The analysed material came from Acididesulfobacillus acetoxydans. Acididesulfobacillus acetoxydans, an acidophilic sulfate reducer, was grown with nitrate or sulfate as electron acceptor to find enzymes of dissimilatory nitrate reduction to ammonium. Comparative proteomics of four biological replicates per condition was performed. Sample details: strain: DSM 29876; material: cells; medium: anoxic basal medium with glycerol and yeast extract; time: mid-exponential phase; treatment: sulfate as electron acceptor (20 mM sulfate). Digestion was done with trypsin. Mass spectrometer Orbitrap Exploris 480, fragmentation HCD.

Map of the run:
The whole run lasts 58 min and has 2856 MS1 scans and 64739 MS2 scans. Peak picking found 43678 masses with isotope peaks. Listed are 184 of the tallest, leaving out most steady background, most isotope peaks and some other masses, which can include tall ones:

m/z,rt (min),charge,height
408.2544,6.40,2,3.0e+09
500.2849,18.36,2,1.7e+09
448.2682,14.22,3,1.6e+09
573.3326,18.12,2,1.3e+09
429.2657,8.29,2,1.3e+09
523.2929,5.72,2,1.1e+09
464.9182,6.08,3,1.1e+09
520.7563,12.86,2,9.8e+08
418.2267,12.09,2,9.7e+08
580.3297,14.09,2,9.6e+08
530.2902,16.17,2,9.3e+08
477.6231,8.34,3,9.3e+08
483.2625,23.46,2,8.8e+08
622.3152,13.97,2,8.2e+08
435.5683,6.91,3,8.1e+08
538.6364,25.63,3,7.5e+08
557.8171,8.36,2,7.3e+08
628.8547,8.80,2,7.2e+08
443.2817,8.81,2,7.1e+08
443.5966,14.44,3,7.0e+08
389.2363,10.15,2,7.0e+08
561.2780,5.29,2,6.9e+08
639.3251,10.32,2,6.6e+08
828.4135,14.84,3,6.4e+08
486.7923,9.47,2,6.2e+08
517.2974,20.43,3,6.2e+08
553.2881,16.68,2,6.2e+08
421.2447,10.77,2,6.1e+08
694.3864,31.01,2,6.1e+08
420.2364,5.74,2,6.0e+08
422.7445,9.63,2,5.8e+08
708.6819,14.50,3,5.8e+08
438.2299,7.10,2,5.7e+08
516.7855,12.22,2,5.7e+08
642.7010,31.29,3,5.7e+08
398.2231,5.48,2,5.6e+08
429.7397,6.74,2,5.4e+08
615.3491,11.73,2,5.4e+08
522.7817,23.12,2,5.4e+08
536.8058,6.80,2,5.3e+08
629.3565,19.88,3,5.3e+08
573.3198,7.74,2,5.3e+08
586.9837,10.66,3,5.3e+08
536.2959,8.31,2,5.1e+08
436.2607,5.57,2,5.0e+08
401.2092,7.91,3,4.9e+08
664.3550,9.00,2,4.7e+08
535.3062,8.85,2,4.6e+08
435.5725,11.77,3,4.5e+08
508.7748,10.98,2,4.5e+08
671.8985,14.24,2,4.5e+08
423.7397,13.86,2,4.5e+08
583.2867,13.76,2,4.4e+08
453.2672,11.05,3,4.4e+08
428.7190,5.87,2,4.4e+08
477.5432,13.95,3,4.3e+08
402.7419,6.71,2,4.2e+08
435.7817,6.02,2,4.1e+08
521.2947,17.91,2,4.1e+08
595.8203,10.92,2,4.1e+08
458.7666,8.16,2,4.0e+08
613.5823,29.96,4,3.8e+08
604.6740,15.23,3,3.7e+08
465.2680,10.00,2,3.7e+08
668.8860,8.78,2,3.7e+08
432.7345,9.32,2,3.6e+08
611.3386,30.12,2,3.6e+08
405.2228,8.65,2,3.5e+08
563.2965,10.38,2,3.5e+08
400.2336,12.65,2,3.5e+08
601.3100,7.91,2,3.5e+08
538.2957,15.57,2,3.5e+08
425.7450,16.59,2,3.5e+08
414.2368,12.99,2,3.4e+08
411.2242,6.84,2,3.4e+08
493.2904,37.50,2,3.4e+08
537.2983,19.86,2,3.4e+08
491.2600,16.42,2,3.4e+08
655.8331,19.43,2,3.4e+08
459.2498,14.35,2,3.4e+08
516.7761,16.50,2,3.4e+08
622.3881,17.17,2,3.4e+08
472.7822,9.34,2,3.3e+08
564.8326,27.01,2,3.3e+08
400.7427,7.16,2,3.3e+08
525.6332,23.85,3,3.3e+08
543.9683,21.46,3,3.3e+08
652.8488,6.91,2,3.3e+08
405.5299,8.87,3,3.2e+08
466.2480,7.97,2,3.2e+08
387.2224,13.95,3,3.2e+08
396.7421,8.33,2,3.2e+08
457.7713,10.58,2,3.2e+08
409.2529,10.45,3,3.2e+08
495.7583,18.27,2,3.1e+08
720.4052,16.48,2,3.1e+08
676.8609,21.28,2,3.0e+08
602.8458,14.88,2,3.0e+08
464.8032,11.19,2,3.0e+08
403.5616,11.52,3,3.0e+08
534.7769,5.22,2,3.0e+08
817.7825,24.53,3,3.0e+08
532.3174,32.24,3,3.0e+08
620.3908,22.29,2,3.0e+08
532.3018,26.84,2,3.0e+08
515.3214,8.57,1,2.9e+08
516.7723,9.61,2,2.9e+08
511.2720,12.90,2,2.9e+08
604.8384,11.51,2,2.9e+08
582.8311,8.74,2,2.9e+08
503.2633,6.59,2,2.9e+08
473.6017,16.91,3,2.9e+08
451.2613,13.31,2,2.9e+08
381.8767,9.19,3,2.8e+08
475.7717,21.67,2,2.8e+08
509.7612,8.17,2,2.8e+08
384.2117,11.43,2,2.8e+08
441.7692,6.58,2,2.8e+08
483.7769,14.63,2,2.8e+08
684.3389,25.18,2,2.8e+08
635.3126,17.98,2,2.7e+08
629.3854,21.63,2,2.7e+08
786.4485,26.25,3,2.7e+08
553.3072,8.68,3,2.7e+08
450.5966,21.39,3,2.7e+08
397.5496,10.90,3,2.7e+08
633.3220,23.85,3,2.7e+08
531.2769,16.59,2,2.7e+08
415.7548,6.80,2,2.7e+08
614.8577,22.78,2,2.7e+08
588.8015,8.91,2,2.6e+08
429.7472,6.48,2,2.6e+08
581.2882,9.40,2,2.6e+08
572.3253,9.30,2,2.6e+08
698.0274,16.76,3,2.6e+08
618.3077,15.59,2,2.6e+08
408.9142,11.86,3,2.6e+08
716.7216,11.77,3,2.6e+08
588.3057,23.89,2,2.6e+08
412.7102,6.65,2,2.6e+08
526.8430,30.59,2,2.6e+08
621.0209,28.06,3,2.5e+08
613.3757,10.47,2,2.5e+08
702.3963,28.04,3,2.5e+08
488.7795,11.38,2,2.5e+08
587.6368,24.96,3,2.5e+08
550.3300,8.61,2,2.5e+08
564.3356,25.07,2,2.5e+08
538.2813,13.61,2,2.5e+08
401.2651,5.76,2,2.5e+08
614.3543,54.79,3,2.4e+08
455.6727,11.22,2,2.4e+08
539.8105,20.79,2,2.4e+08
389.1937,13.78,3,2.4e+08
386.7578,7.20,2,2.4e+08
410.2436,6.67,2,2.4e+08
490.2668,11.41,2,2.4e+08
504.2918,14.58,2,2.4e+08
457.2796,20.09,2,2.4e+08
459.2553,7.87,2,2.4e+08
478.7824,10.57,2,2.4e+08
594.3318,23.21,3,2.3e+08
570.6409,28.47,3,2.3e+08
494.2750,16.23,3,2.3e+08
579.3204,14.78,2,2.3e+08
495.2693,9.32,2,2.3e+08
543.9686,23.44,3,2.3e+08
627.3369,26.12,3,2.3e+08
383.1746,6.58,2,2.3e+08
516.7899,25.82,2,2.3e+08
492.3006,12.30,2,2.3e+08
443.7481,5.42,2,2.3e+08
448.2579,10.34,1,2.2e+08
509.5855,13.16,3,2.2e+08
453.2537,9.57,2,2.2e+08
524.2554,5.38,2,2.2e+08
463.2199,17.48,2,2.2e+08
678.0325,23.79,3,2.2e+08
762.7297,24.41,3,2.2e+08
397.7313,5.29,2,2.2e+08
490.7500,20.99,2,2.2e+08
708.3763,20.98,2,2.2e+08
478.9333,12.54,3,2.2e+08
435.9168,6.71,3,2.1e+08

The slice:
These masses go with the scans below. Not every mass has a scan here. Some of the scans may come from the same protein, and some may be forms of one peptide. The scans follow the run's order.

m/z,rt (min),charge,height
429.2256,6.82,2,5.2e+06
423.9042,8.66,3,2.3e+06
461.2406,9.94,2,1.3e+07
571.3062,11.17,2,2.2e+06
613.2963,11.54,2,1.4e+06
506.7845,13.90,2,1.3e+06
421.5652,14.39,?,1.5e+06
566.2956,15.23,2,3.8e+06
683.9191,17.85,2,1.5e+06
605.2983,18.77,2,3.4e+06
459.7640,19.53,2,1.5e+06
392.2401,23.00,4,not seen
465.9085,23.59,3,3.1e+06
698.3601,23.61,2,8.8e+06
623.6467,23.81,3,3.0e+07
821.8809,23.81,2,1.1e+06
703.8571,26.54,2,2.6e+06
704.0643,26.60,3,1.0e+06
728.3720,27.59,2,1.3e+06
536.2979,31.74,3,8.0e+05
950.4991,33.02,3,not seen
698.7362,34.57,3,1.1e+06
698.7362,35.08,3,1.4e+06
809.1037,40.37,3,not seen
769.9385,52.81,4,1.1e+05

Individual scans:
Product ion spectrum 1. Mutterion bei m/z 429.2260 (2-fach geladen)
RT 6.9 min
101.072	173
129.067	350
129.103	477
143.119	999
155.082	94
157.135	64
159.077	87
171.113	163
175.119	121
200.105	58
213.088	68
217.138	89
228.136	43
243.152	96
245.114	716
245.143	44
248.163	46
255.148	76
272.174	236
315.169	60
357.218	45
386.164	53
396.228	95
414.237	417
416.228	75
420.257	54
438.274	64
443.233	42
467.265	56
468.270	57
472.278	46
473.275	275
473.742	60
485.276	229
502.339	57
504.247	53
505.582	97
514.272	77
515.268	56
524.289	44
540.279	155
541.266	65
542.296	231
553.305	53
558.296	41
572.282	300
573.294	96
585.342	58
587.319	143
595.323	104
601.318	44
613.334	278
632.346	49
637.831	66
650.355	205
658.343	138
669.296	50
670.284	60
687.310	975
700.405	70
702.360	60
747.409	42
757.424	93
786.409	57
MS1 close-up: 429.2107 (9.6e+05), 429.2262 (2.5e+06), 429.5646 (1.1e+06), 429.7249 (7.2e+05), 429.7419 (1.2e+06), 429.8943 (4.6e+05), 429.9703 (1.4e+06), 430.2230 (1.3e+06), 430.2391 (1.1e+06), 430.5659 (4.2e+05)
Fragment matches: 245.114 [y2] | 414.237 [internal GEKV] | 129.067 [b2] | 613.334 [b7] | 101.072 [a2] | 658.343 [y6] | 595.323 [b7-H2O] | 315.169 [internal GEK] | 585.342 [a7] | 200.105 [b3] | 786.409 [y8] | 386.164 [b5] | 472.278 [y4] | 357.218 [internal EKV] | 601.318 [y5]
Top hit: AGAGEKVPE
Posterior probability: 99%
Likely interfering peptide: TGLNPQTK (2+), giving 159.077 [b2] | 248.163 [y2] | 473.275 [y4] | 587.319 [y5] | 700.405 [y6] | 757.424 [y7]

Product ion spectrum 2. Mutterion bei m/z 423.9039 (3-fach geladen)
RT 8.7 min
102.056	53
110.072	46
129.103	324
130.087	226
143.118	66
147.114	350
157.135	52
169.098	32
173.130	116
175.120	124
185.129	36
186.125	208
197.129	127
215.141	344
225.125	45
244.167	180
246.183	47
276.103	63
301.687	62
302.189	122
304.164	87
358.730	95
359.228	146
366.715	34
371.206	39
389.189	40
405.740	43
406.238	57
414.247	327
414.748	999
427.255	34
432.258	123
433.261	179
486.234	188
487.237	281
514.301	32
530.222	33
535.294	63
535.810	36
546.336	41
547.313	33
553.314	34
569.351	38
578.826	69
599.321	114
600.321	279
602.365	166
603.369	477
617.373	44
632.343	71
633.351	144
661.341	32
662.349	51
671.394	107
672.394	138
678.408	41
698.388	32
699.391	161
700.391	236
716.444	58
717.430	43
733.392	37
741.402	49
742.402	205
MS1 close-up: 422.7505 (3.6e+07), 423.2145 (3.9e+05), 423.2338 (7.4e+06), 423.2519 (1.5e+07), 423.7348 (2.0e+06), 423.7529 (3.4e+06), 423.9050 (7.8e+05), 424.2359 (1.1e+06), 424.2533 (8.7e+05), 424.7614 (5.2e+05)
Fragment matches: 147.114 [y1] | 129.103 [y1-H2O] | 130.087 [y1-NH3] | 173.130 [a2] | 358.730 [y6^2+] | 535.294 [y9^2+] | 716.444 [y6] | 110.072 [Imm-H] | 617.373 [y5] | 427.255 [y7^2+]
Top hit: SIDTHVSNLRK
Posterior probability: 90%

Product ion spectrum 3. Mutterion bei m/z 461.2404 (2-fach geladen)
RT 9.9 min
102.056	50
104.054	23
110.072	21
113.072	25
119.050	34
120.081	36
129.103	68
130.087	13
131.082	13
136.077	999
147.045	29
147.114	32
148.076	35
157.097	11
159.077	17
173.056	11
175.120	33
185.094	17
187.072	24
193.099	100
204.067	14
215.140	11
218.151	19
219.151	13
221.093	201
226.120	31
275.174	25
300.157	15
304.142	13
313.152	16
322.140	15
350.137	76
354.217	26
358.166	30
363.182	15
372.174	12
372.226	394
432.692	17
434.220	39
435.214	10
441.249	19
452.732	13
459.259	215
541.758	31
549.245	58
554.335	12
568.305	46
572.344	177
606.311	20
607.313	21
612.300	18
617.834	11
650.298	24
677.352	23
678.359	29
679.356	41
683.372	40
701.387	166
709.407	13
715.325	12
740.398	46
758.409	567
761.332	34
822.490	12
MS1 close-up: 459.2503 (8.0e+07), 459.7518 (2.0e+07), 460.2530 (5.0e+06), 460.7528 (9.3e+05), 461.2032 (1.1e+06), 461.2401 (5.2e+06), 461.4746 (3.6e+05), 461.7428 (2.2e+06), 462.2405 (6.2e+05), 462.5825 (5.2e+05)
Fragment matches: 136.077 [Imm-Y] | 758.409 [y8] | 372.226 [y4] | 459.259 [y5] | 221.093 [b2] | 572.344 [y6] | 701.387 [y7] | 193.099 [a2] | 350.137 [b3] | 129.103 [y1-H2O] | 102.056 [Imm-E] | 740.398 [y8-H2O] | 683.372 [y7-H2O] | 147.114 [y1] | 226.120 [internal PGA] | 354.217 [y4-H2O] | 275.174 [y3] | 187.072 [internal GE] | 441.249 [y5-H2O] | 218.151 [y2] | 159.077 [internal GE-CO] | 185.094 [internal SP] | 313.152 [internal SPGA] | 300.157 [internal GEL] | 322.140 [a3] | 130.087 [y1-NH3] | 452.732 [p-NH3^2+] | 554.335 [y6-H2O] | 157.097 [internal SP-CO]
Top hit: YGELSPGAK
Posterior probability: 99%

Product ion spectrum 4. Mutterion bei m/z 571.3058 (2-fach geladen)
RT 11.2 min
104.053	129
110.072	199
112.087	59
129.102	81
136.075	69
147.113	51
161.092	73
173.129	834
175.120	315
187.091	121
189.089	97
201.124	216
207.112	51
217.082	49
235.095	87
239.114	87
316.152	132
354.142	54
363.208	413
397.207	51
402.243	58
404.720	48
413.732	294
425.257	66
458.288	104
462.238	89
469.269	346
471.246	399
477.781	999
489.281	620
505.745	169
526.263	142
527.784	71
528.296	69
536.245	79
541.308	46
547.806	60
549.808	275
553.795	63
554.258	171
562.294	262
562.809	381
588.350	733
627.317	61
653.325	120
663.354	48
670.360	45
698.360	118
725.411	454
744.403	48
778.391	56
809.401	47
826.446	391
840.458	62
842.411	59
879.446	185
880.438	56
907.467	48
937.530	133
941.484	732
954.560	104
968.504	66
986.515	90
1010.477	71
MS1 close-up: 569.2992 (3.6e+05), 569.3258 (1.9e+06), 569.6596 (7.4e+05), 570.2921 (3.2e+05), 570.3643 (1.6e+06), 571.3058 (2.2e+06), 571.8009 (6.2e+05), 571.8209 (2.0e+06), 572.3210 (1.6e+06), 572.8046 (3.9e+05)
Relative to scan 2, the neutral mass is about 128.09 Da lighter. Moved by the same mass, divided by the ion's charge: scan 2's y5 to 489.281 (y4 here), y6 to 588.350 (y5 here), y7^2+ to 363.208 (y6^2+ here), y9^2+ to 471.246 (y8^2+ here).
Fragment matches: 173.129 [a2] | 588.350 [y5] | 941.484 [y8] | 489.281 [y4] | 725.411 [y6] | 363.208 [y6^2+] | 471.246 [y8^2+] | 175.120 [y1] | 413.732 [y7^2+] | 562.294 [p-H2O^2+] | 201.124 [b2] | 110.072 [Imm-H] | 554.258 [b5] | 526.263 [a5] | 316.152 [b3] | 653.325 [b6] | 189.089 [internal DT-CO] | 462.238 [y8-H2O^2+] | 239.114 [internal TH] | 536.245 [b5-H2O] | 527.784 [y9^2+] | 112.087 [Imm-R-NH3] | 402.243 [y3] | 354.142 [internal DTH] | 217.082 [internal DT]
Top hit: SIDTHVSNLR
Posterior probability: 99%

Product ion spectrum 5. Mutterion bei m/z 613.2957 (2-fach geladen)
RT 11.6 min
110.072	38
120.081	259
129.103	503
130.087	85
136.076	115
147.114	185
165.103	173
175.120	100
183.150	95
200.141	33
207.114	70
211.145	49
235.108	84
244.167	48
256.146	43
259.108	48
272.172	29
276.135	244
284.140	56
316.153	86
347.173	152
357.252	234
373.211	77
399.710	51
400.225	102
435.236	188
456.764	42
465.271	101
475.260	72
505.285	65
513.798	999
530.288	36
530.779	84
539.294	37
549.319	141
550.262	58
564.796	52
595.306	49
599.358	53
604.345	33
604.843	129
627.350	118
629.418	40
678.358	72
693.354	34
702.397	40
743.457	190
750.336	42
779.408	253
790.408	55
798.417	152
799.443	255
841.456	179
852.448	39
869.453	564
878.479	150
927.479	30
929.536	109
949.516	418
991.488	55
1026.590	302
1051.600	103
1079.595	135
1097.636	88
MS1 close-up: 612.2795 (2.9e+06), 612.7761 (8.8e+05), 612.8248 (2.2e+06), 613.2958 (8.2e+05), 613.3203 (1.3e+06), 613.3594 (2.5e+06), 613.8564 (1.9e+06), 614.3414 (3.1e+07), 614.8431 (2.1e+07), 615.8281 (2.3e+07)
Fragment matches: 129.103 [y1-H2O] | 147.114 [y1] | 136.076 [Imm-Y] | 130.087 [y1-NH3] | 235.108 [b2] | 373.211 [y3] | 207.114 [a2] | 991.488 [y8] | 244.167 [y2] | 750.336 [y6] | 927.479 [y8-CH4SO]
Top hit: YAIQEM(ox)TEPK
Posterior probability: 90%
Likely interfering peptide: FQAVTKDYPR (2+), giving 175.120 [y1] | 272.172 [y2] | 276.135 [b2] | 347.173 [b3] | 435.236 [y3] | 550.262 [y4] | 678.358 [y5] | 779.408 [y6] | 790.408 [b7] | 878.479 [y7] | 949.516 [y8]

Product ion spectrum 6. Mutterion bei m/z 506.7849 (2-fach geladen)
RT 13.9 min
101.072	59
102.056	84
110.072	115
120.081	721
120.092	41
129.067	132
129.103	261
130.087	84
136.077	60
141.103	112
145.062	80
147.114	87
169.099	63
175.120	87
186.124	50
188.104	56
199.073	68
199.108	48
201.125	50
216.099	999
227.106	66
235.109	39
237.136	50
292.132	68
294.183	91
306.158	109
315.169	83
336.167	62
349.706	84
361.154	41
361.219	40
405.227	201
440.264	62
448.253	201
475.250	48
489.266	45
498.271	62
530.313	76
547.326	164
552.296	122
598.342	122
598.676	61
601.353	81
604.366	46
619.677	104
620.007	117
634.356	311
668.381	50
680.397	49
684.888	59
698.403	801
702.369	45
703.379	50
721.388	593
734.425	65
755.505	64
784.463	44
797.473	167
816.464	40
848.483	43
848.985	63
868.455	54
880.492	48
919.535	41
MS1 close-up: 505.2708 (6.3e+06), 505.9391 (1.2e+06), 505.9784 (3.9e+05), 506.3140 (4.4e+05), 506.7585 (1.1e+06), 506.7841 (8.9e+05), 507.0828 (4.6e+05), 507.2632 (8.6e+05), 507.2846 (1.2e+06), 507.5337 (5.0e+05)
Fragment matches: 216.099 [b2] | 698.403 [y6] | 120.081 [Imm-F] | 129.103 [y1-H2O] | 405.227 [internal VPAH] | 797.473 [y7] | 552.296 [internal PAHVF] | 110.072 [Imm-H] | 141.103 [internal PA-CO] | 306.158 [internal PAH] | 294.183 [y2] | 147.114 [y1] | 130.087 [y1-NH3] | 349.706 [y6^2+] | 315.169 [b3] | 601.353 [y5] | 530.313 [y4] | 199.073 [b2-NH3] | 169.099 [internal PA] | 498.271 [p-NH3^2+] | 188.104 [a2] | 237.136 [internal HV] | 702.369 [b7-NH3]
Top hit: TNVPAHVFK
Posterior probability: 99%

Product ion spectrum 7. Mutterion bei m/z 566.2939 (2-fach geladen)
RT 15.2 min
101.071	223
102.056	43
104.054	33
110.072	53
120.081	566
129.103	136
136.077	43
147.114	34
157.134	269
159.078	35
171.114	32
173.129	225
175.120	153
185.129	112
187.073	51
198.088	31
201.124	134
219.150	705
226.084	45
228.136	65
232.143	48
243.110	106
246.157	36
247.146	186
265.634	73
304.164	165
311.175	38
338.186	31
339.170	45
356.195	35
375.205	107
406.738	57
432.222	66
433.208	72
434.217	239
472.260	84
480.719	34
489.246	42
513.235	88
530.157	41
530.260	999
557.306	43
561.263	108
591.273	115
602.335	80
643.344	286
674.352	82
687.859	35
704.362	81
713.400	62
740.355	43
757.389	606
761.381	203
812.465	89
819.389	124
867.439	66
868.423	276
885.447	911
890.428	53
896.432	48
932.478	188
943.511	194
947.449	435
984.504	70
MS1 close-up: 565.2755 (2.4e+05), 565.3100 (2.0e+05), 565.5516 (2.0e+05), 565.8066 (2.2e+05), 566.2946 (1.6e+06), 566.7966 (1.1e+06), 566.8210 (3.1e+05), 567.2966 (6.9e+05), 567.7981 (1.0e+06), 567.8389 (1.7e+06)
Fragment matches: 530.260 [y4] | 885.447 [y7] | 219.150 [a2] | 757.389 [y6] | 120.081 [Imm-F] | 643.344 [y5] | 868.423 [y7-NH3] | 101.071 [Imm-Q] | 247.146 [b2] | 304.164 [y2] | 175.120 [y1] | 375.205 [b3] | 243.110 [internal QN] | 513.235 [y4-NH3] | 602.335 [b5] | 265.634 [y4^2+] | 433.208 [y3] | 867.439 [y7-H2O] | 228.136 [internal VQ] | 740.355 [y6-NH3] | 102.056 [Imm-E] | 489.246 [b4] | 356.195 [internal QNL]
Top hit: FVQNLPEER
Posterior probability: 99%
Likely interfering peptide: ALGESLEAEGR (2+), giving 185.129 [b2] | 232.143 [y2] | 432.222 [y4] | 561.263 [y5] | 674.352 [y6] | 761.381 [y7] | 890.428 [y8] | 947.449 [y9]

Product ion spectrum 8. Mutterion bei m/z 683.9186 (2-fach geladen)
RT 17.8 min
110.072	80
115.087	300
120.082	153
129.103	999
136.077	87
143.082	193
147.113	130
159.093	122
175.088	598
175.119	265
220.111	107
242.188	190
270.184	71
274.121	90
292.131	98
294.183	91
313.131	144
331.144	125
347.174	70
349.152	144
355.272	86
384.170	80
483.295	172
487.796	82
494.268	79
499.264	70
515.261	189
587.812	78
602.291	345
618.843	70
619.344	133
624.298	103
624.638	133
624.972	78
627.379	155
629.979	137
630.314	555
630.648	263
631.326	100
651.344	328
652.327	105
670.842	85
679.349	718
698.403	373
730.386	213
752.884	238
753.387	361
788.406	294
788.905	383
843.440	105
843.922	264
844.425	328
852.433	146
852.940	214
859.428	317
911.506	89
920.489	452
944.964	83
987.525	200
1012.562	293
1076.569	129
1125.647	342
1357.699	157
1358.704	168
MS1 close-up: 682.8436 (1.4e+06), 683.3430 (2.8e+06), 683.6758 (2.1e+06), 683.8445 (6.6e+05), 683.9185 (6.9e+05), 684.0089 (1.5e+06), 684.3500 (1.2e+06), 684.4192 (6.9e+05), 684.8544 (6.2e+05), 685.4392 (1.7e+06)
Compared with scan 6, the neutral mass is about 354.27 Da heavier. Shared peaks include that scan's y1, y2 and y6.
Fragment matches: 129.103 [y1-H2O] | 698.403 [y6] | 1125.647 [y10] | 1012.562 [y9] | 242.188 [b2] | 627.379 [y11^2+] | 120.082 [Imm-F] | 147.113 [y1] | 294.183 [y2] | 911.506 [y8] | 355.272 [b3] | 487.796 [b9^2+] | 110.072 [Imm-H]
Top hit: IKITNVPAHVFK
Posterior probability: 99%

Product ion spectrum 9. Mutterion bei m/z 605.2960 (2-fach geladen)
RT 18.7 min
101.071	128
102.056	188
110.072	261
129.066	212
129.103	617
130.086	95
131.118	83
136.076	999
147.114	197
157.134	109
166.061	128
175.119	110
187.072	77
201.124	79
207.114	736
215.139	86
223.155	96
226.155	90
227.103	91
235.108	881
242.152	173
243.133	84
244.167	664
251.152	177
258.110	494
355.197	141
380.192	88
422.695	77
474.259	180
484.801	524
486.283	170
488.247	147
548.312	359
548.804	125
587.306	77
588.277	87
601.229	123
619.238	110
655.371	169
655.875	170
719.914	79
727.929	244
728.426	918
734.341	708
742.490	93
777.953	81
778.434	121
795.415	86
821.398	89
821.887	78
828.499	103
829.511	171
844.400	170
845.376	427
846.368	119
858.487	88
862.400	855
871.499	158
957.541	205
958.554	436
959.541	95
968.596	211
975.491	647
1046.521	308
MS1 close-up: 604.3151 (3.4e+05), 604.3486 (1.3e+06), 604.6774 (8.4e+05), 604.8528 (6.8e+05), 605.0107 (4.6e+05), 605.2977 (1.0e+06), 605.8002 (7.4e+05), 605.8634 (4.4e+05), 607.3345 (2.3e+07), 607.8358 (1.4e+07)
Against scan 5, this peptide measures about 16.00 Da lighter. The peaks in common include that scan's b2, y1 and y2. Moved by the same mass: that scan's y6 to 734.341, y8 to 975.491.
Fragment matches: 136.076 [Imm-Y] | 235.108 [b2] | 862.400 [y7] | 207.114 [a2] | 734.341 [y6] | 244.167 [y2] | 975.491 [y8] | 129.103 [y1-H2O] | 258.110 [internal QE] | 845.376 [y7-NH3] | 1046.521 [y9] | 147.114 [y1] | 102.056 [Imm-E] | 474.259 [y4] | 242.152 [internal IQ] | 844.400 [y7-H2O] | 488.247 [y8^2+] | 355.197 [y3-H2O] | 101.071 [Imm-Q] | 130.086 [y1-NH3] | 227.103 [internal EP] | 226.155 [y2-H2O] | 422.695 [y7-H2O^2+]
Top hit: YAIQEMTEPK
Posterior probability: 99%

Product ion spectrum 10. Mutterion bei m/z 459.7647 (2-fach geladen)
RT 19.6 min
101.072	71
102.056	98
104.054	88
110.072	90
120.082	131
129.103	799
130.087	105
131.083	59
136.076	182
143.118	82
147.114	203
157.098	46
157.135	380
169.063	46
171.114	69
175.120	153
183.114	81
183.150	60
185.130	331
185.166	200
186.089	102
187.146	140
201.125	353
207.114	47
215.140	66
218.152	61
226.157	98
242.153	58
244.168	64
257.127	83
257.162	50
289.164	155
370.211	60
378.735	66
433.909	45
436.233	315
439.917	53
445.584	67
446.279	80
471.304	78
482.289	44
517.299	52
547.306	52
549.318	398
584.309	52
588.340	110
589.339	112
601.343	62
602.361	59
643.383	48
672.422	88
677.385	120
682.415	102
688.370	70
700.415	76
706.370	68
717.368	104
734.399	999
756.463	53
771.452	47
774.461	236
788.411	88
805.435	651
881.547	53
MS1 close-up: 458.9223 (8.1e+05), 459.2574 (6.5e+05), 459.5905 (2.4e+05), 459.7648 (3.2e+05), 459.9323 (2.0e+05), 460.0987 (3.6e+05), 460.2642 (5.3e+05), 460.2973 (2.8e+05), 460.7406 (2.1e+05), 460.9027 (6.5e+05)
Fragment matches: 734.399 [y7] | 805.435 [y8] | 549.318 [y5] | 157.135 [a2] | 185.130 [b2] | 436.233 [y4] | 289.164 [y3] | 175.120 [y1] | 120.082 [Imm-F] | 717.368 [y7-NH3] | 186.089 [internal GQ] | 788.411 [y8-NH3] | 257.127 [internal AGQ] | 101.072 [Imm-Q] | 370.211 [b4] | 242.153 [b3]
Top hit: IAGQLFGGR
Posterior probability: 99%

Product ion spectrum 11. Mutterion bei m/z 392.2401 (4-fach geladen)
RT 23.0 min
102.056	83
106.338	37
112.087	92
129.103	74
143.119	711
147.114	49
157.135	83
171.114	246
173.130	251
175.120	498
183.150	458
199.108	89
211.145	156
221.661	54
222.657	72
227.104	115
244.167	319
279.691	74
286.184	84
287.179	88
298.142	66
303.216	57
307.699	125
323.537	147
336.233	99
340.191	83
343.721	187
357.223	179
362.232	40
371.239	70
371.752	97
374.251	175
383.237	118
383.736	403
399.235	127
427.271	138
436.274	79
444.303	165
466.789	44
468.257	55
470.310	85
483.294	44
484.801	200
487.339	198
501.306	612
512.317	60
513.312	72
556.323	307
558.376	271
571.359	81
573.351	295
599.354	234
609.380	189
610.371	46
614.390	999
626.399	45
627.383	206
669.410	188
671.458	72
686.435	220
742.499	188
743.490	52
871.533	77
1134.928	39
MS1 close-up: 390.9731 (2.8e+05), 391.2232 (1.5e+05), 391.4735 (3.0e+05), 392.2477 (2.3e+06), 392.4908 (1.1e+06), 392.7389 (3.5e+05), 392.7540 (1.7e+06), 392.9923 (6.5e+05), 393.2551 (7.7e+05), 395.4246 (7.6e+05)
Fragment matches: -
Top hit: no reliable match
Several fragments fit a peptide of similar m/z: SLRLEPEALALAKR (4+), giving 175.120 [y1] | 303.216 [y2] | 357.223 [b3] | 374.251 [y3] | 470.310 [b4] | 487.339 [y4] | 558.376 [y5] | 599.354 [b5] | 671.458 [y6] | 742.499 [y7] | 871.533 [y8]

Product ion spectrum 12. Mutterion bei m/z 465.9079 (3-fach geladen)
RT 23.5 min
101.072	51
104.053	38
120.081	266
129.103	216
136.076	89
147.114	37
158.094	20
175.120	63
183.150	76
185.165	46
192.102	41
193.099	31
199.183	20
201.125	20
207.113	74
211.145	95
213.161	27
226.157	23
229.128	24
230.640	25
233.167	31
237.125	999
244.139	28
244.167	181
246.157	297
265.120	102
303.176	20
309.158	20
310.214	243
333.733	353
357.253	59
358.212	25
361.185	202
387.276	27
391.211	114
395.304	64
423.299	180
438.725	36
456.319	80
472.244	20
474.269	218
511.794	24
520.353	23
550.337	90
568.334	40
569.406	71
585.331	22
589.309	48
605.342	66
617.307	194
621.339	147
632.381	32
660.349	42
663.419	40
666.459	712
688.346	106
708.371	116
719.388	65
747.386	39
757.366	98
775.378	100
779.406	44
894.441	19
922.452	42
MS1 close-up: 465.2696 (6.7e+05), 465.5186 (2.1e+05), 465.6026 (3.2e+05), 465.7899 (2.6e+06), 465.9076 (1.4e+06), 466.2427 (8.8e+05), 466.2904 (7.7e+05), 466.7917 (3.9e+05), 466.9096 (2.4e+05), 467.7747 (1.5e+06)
Fragment matches: 246.157 [y2] | 120.081 [Imm-F] | 474.269 [y4] | 361.185 [y3] | 617.307 [b5] | 621.339 [y5] | 708.371 [y6] | 391.211 [b3] | 688.346 [b6] | 775.378 [b7] | 757.366 [b7-H2O] | 175.120 [y1] | 589.309 [a5] | 779.406 [y7] | 660.349 [a6] | 922.452 [b8] | 747.386 [a7] | 244.139 [b2] | 229.128 [y2-NH3] | 309.158 [b5^2+] | 158.094 [y1-NH3]
Top hit: SRFPEASFIDAR
Posterior probability: 99%
Likely interfering peptide: TYPLVLPK (2+), giving 147.114 [y1] | 244.167 [y2] | 265.120 [b2] | 357.253 [y3] | 456.319 [y4] | 569.406 [y5] | 666.459 [y6]

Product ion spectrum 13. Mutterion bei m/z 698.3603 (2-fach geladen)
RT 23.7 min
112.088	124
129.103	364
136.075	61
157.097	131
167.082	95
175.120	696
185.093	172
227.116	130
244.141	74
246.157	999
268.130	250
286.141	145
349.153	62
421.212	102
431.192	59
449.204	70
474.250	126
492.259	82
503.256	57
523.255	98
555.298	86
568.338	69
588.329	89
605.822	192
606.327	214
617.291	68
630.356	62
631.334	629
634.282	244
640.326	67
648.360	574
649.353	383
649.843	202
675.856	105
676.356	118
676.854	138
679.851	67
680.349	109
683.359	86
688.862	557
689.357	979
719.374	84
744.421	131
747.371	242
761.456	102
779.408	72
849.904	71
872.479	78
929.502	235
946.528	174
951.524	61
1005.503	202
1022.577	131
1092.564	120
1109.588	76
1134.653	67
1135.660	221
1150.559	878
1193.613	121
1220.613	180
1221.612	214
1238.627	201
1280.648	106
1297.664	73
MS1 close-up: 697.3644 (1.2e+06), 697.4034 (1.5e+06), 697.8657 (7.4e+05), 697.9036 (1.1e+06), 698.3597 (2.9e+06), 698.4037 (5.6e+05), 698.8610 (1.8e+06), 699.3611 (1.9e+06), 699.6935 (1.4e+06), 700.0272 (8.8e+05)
The same neutral mass as scan 12, in a different charge state and at about the same time. Recurring here: that scan's b2, y1, y2 and y7.
Fragment matches: 246.157 [y2] | 689.357 [p-H2O^2+] | 1150.559 [b10] | 175.120 [y1] | 1005.503 [y9] | 227.116 [b2-NH3] | 112.088 [Imm-R-NH3] | 244.141 [b2] | 779.408 [y7] | 503.256 [y9^2+]
Top hit: SRFPEASFIDAR
Posterior probability: 90%

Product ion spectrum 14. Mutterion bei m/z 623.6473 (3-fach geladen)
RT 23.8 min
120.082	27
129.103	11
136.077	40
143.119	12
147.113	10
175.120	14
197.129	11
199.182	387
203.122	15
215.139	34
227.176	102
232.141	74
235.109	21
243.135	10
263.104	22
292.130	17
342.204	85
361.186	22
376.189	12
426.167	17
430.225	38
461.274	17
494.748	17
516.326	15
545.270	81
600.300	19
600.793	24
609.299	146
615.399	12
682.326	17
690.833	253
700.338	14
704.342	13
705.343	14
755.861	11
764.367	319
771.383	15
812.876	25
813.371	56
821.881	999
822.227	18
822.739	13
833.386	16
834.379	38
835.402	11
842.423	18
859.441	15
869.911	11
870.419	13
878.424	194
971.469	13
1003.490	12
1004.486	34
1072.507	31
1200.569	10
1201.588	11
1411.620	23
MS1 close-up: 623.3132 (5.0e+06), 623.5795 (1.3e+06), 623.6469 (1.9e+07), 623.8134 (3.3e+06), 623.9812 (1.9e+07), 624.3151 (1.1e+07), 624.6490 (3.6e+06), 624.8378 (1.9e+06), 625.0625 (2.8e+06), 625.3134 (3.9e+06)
Fragment matches: 821.881 [y14^2+] | 199.182 [a2] | 764.367 [y13^2+] | 690.833 [y12^2+] | 878.424 [y15^2+] | 609.299 [y11^2+] | 227.176 [b2] | 342.204 [b3] | 545.270 [y10^2+] | 232.141 [y2] | 813.371 [y14-NH3^2+] | 136.077 [Imm-Y] | 430.225 [y8^2+] | 1072.507 [y10-NH3] | 120.082 [Imm-F] | 812.876 [y14-H2O^2+] | 600.793 [y11-NH3^2+] | 361.186 [y3] | 263.104 [internal DF] | 235.109 [internal DF-CO] | 600.300 [y11-H2O^2+] | 842.423 [y8-NH3] | 682.326 [y12-NH3^2+] | 292.130 [internal YQ] | 426.167 [internal DFY] | 494.748 [y9^2+] | 771.383 [y7-NH3] | 859.441 [y8] | 700.338 [y6-NH3] | 175.120 [y1] | 870.419 [y15-NH3^2+ iso1] | 376.189 [internal IDF] | 869.911 [y15-NH3^2+] | 755.861 [y13-NH3^2+] | 1200.569 [y11-NH3]
Top hit: IIDFYQTEAAAREEGR
Posterior probability: 99%

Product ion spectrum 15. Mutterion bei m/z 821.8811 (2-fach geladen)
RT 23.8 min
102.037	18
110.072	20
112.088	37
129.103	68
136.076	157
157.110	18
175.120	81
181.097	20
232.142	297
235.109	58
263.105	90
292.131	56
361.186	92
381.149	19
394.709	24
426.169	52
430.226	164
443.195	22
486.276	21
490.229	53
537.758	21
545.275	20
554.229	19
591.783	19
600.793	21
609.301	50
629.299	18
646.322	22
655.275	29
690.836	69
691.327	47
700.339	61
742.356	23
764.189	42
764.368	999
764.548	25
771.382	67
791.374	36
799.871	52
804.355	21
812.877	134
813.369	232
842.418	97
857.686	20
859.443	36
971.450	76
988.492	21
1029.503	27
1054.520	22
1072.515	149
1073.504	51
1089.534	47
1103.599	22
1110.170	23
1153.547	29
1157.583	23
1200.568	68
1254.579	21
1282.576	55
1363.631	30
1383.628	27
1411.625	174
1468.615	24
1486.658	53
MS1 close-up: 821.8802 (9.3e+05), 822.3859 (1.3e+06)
Against scan 14, the neutral mass is about 226.17 Da lighter. The two peak together, so the shorter may have broken off the longer in the ion source. The peaks in common include that scan's y2, y3, y8, y8^2+, y10^2+, y11^2+, y12^2+ and y13^2+.
Fragment matches: 764.368 [y13^2+] | 232.142 [y2] | 813.369 [p-NH3^2+] | 1411.625 [b12] | 430.226 [y8^2+] | 136.076 [Imm-Y] | 1072.515 [y10-NH3] | 812.877 [p-H2O^2+] | 842.418 [y8-NH3] | 361.186 [y3] | 263.105 [b2] | 175.120 [y1] | 971.450 [y9-NH3] | 690.836 [y12^2+] | 1200.568 [y11-NH3] | 771.382 [y7-NH3] | 700.339 [y6-NH3] | 235.109 [a2] | 292.131 [internal YQ] | 1282.576 [b11] | 490.229 [y4] | 426.169 [b3] | 609.301 [y11^2+] | 1089.534 [y10] | 112.088 [Imm-R-NH3] | 859.443 [y8] | 1363.631 [y12-NH3] | 1153.547 [b10] | 655.275 [b5] | 1383.628 [a12] | 394.709 [y7^2+] | 988.492 [y9] | 600.793 [y11-NH3^2+] | 1254.579 [a11] | 545.275 [y10^2+] | 554.229 [b4] | 629.299 [y5-NH3] | 157.110 [y1-H2O]
Top hit: DFYQTEAAAREEGR
Posterior probability: 99%

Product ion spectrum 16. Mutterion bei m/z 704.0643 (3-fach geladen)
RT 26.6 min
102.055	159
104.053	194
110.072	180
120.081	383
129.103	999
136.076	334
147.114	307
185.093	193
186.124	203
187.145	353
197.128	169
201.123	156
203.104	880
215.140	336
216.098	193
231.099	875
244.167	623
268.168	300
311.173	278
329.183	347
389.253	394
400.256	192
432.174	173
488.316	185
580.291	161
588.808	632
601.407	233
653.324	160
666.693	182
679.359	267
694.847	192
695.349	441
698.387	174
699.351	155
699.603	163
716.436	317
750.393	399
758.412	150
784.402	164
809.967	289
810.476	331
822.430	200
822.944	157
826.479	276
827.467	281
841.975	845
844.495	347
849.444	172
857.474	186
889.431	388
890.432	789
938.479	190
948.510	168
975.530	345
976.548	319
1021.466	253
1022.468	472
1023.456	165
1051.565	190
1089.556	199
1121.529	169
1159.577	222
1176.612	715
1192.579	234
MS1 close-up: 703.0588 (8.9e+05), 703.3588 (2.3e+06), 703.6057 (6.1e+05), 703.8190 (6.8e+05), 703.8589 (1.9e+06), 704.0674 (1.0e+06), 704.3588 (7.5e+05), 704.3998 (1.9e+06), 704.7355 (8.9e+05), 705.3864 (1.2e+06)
Fragment matches: 129.103 [y1-H2O] | 841.975 [y15^2+] | 244.167 [y2] | 120.081 [Imm-F] | 187.145 [a2] | 329.183 [b3] | 215.140 [b2] | 810.476 [y15-CH4SO^2+ iso1] | 147.114 [y1] | 268.168 [internal VPA] | 809.967 [y15-CH4SO^2+] | 311.173 [b3-H2O] | 104.053 [Imm-M] | 110.072 [Imm-H] | 698.387 [p-NH3^3+] | 197.128 [b2-H2O] | 102.055 [Imm-E]
Top hit: ITNVPAHVFKIM(ox)ELSGLPK
Posterior probability: 90%

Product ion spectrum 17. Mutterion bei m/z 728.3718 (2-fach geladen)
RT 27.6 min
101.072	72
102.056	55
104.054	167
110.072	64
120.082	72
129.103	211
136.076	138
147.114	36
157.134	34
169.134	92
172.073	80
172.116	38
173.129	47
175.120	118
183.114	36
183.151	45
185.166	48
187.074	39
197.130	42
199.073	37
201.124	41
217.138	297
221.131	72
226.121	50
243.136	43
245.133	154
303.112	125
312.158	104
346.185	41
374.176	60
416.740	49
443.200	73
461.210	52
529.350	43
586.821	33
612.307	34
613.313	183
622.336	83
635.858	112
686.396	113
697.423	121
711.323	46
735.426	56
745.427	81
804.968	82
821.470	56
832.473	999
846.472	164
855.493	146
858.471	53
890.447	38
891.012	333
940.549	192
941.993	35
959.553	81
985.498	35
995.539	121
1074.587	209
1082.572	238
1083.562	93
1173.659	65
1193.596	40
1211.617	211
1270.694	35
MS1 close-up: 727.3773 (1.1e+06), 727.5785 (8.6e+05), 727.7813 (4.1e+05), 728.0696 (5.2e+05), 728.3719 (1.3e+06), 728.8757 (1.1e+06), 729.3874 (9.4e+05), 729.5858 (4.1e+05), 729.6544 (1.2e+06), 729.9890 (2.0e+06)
Fragment matches: 832.473 [y7] | 217.138 [a2] | 1082.572 [y9] | 1211.617 [y10] | 104.054 [Imm-M] | 245.133 [b2] | 136.076 [Imm-Y] | 995.539 [y8] | 175.120 [y1] | 622.336 [y5] | 172.073 [internal NG] | 443.200 [b4-H2O] | 374.176 [b3] | 735.426 [y6] | 102.056 [Imm-E] | 461.210 [b4] | 416.740 [y7^2+] | 243.136 [internal LE] | 346.185 [y3] | 1193.596 [y10-H2O]
Top hit: MLESYPIYINGR
Posterior probability: 99%

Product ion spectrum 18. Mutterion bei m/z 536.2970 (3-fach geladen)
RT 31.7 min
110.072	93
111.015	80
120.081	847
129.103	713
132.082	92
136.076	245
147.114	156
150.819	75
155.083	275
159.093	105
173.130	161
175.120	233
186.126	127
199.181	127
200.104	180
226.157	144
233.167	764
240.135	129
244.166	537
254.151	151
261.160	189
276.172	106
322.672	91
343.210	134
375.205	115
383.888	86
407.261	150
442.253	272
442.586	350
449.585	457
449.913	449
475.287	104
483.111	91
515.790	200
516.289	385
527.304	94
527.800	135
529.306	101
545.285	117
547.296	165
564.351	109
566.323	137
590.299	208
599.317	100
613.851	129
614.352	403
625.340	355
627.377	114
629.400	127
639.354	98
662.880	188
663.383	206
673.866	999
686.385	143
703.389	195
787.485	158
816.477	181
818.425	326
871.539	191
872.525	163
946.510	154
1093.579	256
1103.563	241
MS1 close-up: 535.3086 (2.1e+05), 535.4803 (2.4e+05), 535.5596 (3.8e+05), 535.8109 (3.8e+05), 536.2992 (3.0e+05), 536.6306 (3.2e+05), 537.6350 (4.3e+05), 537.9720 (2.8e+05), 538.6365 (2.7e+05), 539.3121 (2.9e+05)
Fragment matches: 673.866 [y12^2+] | 120.081 [Imm-F] | 233.167 [a2] | 129.103 [y1-H2O] | 244.166 [y2] | 625.340 [y11^2+] | 818.425 [y7] | 1093.579 [y9] | 590.299 [y5] | 703.389 [y6] | 261.160 [b2] | 547.296 [y9^2+] | 147.114 [y1] | 946.510 [y8] | 254.151 [internal PGV] | 226.157 [y2-H2O] | 375.205 [y3]
Top hit: IFPGVFKDLSQMPK
Posterior probability: 99%

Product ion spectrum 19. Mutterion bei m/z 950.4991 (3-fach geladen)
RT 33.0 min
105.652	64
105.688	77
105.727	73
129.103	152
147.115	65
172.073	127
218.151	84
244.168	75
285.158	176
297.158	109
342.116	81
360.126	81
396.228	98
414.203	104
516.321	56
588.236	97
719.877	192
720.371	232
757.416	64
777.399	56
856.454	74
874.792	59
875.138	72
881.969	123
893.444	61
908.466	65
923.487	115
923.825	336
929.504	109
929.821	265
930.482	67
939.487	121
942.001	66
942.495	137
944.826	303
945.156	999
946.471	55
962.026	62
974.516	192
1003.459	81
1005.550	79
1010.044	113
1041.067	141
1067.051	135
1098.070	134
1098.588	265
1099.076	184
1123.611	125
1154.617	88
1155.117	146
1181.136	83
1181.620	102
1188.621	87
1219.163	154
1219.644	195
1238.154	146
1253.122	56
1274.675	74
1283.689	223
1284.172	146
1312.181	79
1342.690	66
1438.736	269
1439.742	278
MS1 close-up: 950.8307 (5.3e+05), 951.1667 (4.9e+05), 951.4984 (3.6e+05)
Fragment matches: 945.156 [p-NH3^3+ iso1] | 944.826 [p-NH3^3+] | 1439.742 [y12 iso1] | 1438.736 [y12] | 719.877 [y12^2+] | 285.158 [b3] | 1155.117 [y20^2+ iso1] | 1098.070 [b20^2+] | 172.073 [b2] | 414.203 [b4] | 1154.617 [y20^2+] | 1003.459 [y8] | 1005.550 [b18^2+] | 1274.675 [y22-NH3^2+]
Top hit: NGLEQLDASLEKLPPLKYQGEYSTR
Posterior probability: 90%

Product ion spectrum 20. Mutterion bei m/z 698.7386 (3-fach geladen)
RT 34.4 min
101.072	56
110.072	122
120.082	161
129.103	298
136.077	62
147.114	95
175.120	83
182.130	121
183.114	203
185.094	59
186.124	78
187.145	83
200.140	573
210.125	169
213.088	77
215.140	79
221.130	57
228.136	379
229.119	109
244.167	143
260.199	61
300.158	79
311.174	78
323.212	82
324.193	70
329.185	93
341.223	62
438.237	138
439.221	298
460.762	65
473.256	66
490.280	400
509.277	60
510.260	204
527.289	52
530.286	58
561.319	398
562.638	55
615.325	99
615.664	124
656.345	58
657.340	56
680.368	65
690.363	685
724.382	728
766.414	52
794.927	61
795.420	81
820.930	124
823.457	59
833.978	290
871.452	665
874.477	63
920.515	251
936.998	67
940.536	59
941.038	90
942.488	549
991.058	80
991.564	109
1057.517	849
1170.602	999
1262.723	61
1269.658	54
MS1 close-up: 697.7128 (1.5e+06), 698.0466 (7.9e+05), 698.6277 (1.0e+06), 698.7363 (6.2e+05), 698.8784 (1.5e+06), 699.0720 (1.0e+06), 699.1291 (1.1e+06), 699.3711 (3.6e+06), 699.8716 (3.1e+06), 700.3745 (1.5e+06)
Against scan 16, the neutral mass is about 15.98 Da lighter. Recurring here: scan 16's b2, b3, y1 and y2. Moved by the same mass, divided by the ion's charge: that scan's y15^2+ to 833.978.
Fragment matches: 490.280 [b9^2+] | 129.103 [y1-H2O] | 833.978 [y15^2+] | 120.082 [Imm-F] | 244.167 [y2] | 110.072 [Imm-H] | 991.564 [y18^2+ iso1] | 147.114 [y1] | 329.185 [b3] | 941.038 [y17^2+ iso1] | 187.145 [a2] | 991.058 [y18^2+] | 215.140 [b2] | 311.174 [b3-H2O] | 874.477 [y8] | 1262.723 [y11] | 940.536 [y17^2+]
Top hit: ITNVPAHVFKIMELSGLPK
Posterior probability: 99%
Likely interfering peptide: QVIDAFYAPFAR (2+), giving 175.120 [y1] | 228.136 [b2] | 341.223 [b3] | 527.289 [b5] | 561.319 [y5] | 724.382 [y6] | 871.452 [y7] | 942.488 [y8] | 1057.517 [y9] | 1170.602 [y10]

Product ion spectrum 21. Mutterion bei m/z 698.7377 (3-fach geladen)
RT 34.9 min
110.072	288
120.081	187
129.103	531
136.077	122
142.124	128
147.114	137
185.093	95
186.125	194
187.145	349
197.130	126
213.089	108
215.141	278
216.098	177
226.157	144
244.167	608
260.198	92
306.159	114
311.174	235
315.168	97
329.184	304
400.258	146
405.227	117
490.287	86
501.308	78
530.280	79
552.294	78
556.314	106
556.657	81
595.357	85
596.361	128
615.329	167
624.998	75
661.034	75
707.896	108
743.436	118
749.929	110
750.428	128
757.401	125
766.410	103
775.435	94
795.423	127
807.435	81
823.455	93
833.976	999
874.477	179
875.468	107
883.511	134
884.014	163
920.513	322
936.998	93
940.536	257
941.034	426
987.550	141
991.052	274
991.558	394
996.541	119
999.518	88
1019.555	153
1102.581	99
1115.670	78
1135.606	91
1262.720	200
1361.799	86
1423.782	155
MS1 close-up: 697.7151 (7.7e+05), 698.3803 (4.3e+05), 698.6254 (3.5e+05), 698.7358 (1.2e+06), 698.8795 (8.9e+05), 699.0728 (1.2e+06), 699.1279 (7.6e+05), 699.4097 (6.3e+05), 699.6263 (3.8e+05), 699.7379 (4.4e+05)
The same precursor as scan 20. Shared peaks include that scan's b3, y1, y2, y8, y11, y15^2+, y17^2+ and y18^2+.
Fragment matches: 833.976 [y15^2+] | 244.167 [y2] | 129.103 [y1-H2O] | 941.034 [y17^2+ iso1] | 991.558 [y18^2+ iso1] | 187.145 [a2] | 329.184 [b3] | 110.072 [Imm-H] | 215.141 [b2] | 991.052 [y18^2+] | 940.536 [y17^2+] | 311.174 [b3-H2O] | 1262.720 [y11] | 120.081 [Imm-F] | 874.477 [y8] | 216.098 [internal TN] | 884.014 [y16^2+ iso1] | 226.157 [y2-H2O] | 987.550 [y9] | 147.114 [y1] | 883.511 [y16^2+] | 750.428 [y13^2+ iso1] | 197.130 [b2-H2O] | 743.436 [y7] | 405.227 [internal VPAH] | 306.159 [internal PAH] | 749.929 [y13^2+] | 315.168 [internal TNV] | 1361.799 [y12] | 552.294 [internal PAHVF] | 1115.670 [y10] | 501.308 [y5]
Top hit: ITNVPAHVFKIMELSGLPK
Posterior probability: 99%

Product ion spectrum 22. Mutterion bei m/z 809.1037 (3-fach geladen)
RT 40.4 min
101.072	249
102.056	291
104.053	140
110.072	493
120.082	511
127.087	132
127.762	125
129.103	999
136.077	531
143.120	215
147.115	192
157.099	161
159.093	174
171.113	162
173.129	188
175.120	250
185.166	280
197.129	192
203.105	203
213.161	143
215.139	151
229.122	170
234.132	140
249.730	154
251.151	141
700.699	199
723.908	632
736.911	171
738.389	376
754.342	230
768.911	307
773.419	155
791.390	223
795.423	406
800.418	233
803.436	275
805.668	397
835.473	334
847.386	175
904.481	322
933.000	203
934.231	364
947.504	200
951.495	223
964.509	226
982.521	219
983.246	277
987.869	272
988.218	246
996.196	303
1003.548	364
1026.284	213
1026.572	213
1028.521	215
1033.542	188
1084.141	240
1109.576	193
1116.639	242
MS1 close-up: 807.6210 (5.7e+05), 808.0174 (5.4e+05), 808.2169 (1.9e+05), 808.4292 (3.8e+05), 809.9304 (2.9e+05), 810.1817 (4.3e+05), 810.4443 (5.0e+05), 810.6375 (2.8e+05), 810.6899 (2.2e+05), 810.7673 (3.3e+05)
Fragment matches: -
Top hit: no peptide assigned

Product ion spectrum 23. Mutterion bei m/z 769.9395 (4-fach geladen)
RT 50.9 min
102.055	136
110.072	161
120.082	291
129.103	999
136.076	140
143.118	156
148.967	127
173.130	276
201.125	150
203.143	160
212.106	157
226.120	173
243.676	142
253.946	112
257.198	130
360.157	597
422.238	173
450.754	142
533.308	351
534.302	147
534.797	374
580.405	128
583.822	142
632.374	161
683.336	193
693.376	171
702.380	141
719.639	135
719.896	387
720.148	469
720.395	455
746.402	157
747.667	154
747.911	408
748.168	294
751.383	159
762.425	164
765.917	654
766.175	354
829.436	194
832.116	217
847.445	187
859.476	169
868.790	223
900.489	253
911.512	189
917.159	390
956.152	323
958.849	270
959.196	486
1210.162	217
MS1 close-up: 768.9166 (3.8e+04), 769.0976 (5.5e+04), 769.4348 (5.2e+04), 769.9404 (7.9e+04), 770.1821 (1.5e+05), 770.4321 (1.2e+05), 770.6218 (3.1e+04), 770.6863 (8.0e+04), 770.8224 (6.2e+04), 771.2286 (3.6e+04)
Fragment matches: -
Top hit: unidentified

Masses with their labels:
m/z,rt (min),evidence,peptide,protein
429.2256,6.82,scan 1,AGAGEKVPE,Uncharacterized protein (A0A8S0WZP4)
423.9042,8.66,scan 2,SIDTHVSNLRK,Stage 0 sporulation protein A homolog (A0A8S0WDS8)
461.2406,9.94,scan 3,YGELSPGAK,Amidohydrolase family (A0A8S0VYG4)
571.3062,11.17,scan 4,SIDTHVSNLR,Stage 0 sporulation protein A homolog (A0A8S0WDS8)
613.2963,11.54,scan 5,YAIQEM(ox)TEPK,3-sulfolactaldehyde dehydrogenase (A0A8S0W4R4)
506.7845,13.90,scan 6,TNVPAHVFK,Anti-sigma F factor antagonist (A0A8S0WPQ1)
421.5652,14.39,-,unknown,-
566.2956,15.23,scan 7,FVQNLPEER,Uncharacterized protein (A0A8S0VXH8)
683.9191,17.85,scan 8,IKITNVPAHVFK,Anti-sigma F factor antagonist (A0A8S0WPQ1)
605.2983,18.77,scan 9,YAIQEMTEPK,3-sulfolactaldehyde dehydrogenase (A0A8S0W4R4)
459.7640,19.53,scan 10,IAGQLFGGR,Amidohydrolase family (A0A8S0VYG4)
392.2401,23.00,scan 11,unknown,-
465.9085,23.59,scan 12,SRFPEASFIDAR,Amidohydrolase family (A0A8S0VYG4)
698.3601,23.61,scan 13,SRFPEASFIDAR,Amidohydrolase family (A0A8S0VYG4)
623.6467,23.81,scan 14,IIDFYQTEAAAREEGR,Anti-sigma F factor antagonist (A0A8S0WPQ1)
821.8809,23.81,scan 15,DFYQTEAAAREEGR,Anti-sigma F factor antagonist (A0A8S0WPQ1)
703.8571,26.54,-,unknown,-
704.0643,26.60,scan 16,ITNVPAHVFKIM(ox)ELSGLPK,Anti-sigma F factor antagonist (A0A8S0WPQ1)
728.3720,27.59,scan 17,MLESYPIYINGR,3-sulfolactaldehyde dehydrogenase (A0A8S0W4R4)
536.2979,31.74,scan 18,IFPGVFKDLSQMPK,UPF0182 protein DEACI_2539 (A0A8S0W8K1)
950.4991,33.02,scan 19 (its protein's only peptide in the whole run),NGLEQLDASLEKLPPLKYQGEYSTR,Spore germination YpeB (A0A8S0WE16) (rests on one peptide)
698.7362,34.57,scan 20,ITNVPAHVFKIMELSGLPK,Anti-sigma F factor antagonist (A0A8S0WPQ1)
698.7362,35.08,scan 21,ITNVPAHVFKIMELSGLPK,Anti-sigma F factor antagonist (A0A8S0WPQ1)
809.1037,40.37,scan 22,unknown,-
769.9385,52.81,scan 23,unknown,-

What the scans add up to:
- Scans 2 and 4: 2 peptides of Stage 0 sporulation protein A homolog (DEACI_0138, A0A8S0WDS8). These scans cover residues 193-203 of its 229 residues.
- Scans 3, 10, 12 and 13: 3 peptides of Amidohydrolase family (DEACI_0295, A0A8S0VYG4). These scans cover residues 42-53 and 354-371 of its 442 residues.
- Scans 5, 9 and 17: 2 peptides of 3-sulfolactaldehyde dehydrogenase (DEACI_1737, A0A8S0W4R4). These scans cover residues 1-12 and 458-467 of its 477 residues.
- Scans 6, 8, 14, 15, 16, 20 and 21: 5 peptides of Anti-sigma F factor antagonist (DEACI_2548, A0A8S0WPQ1). These scans cover residues 92-128 of its 131 residues.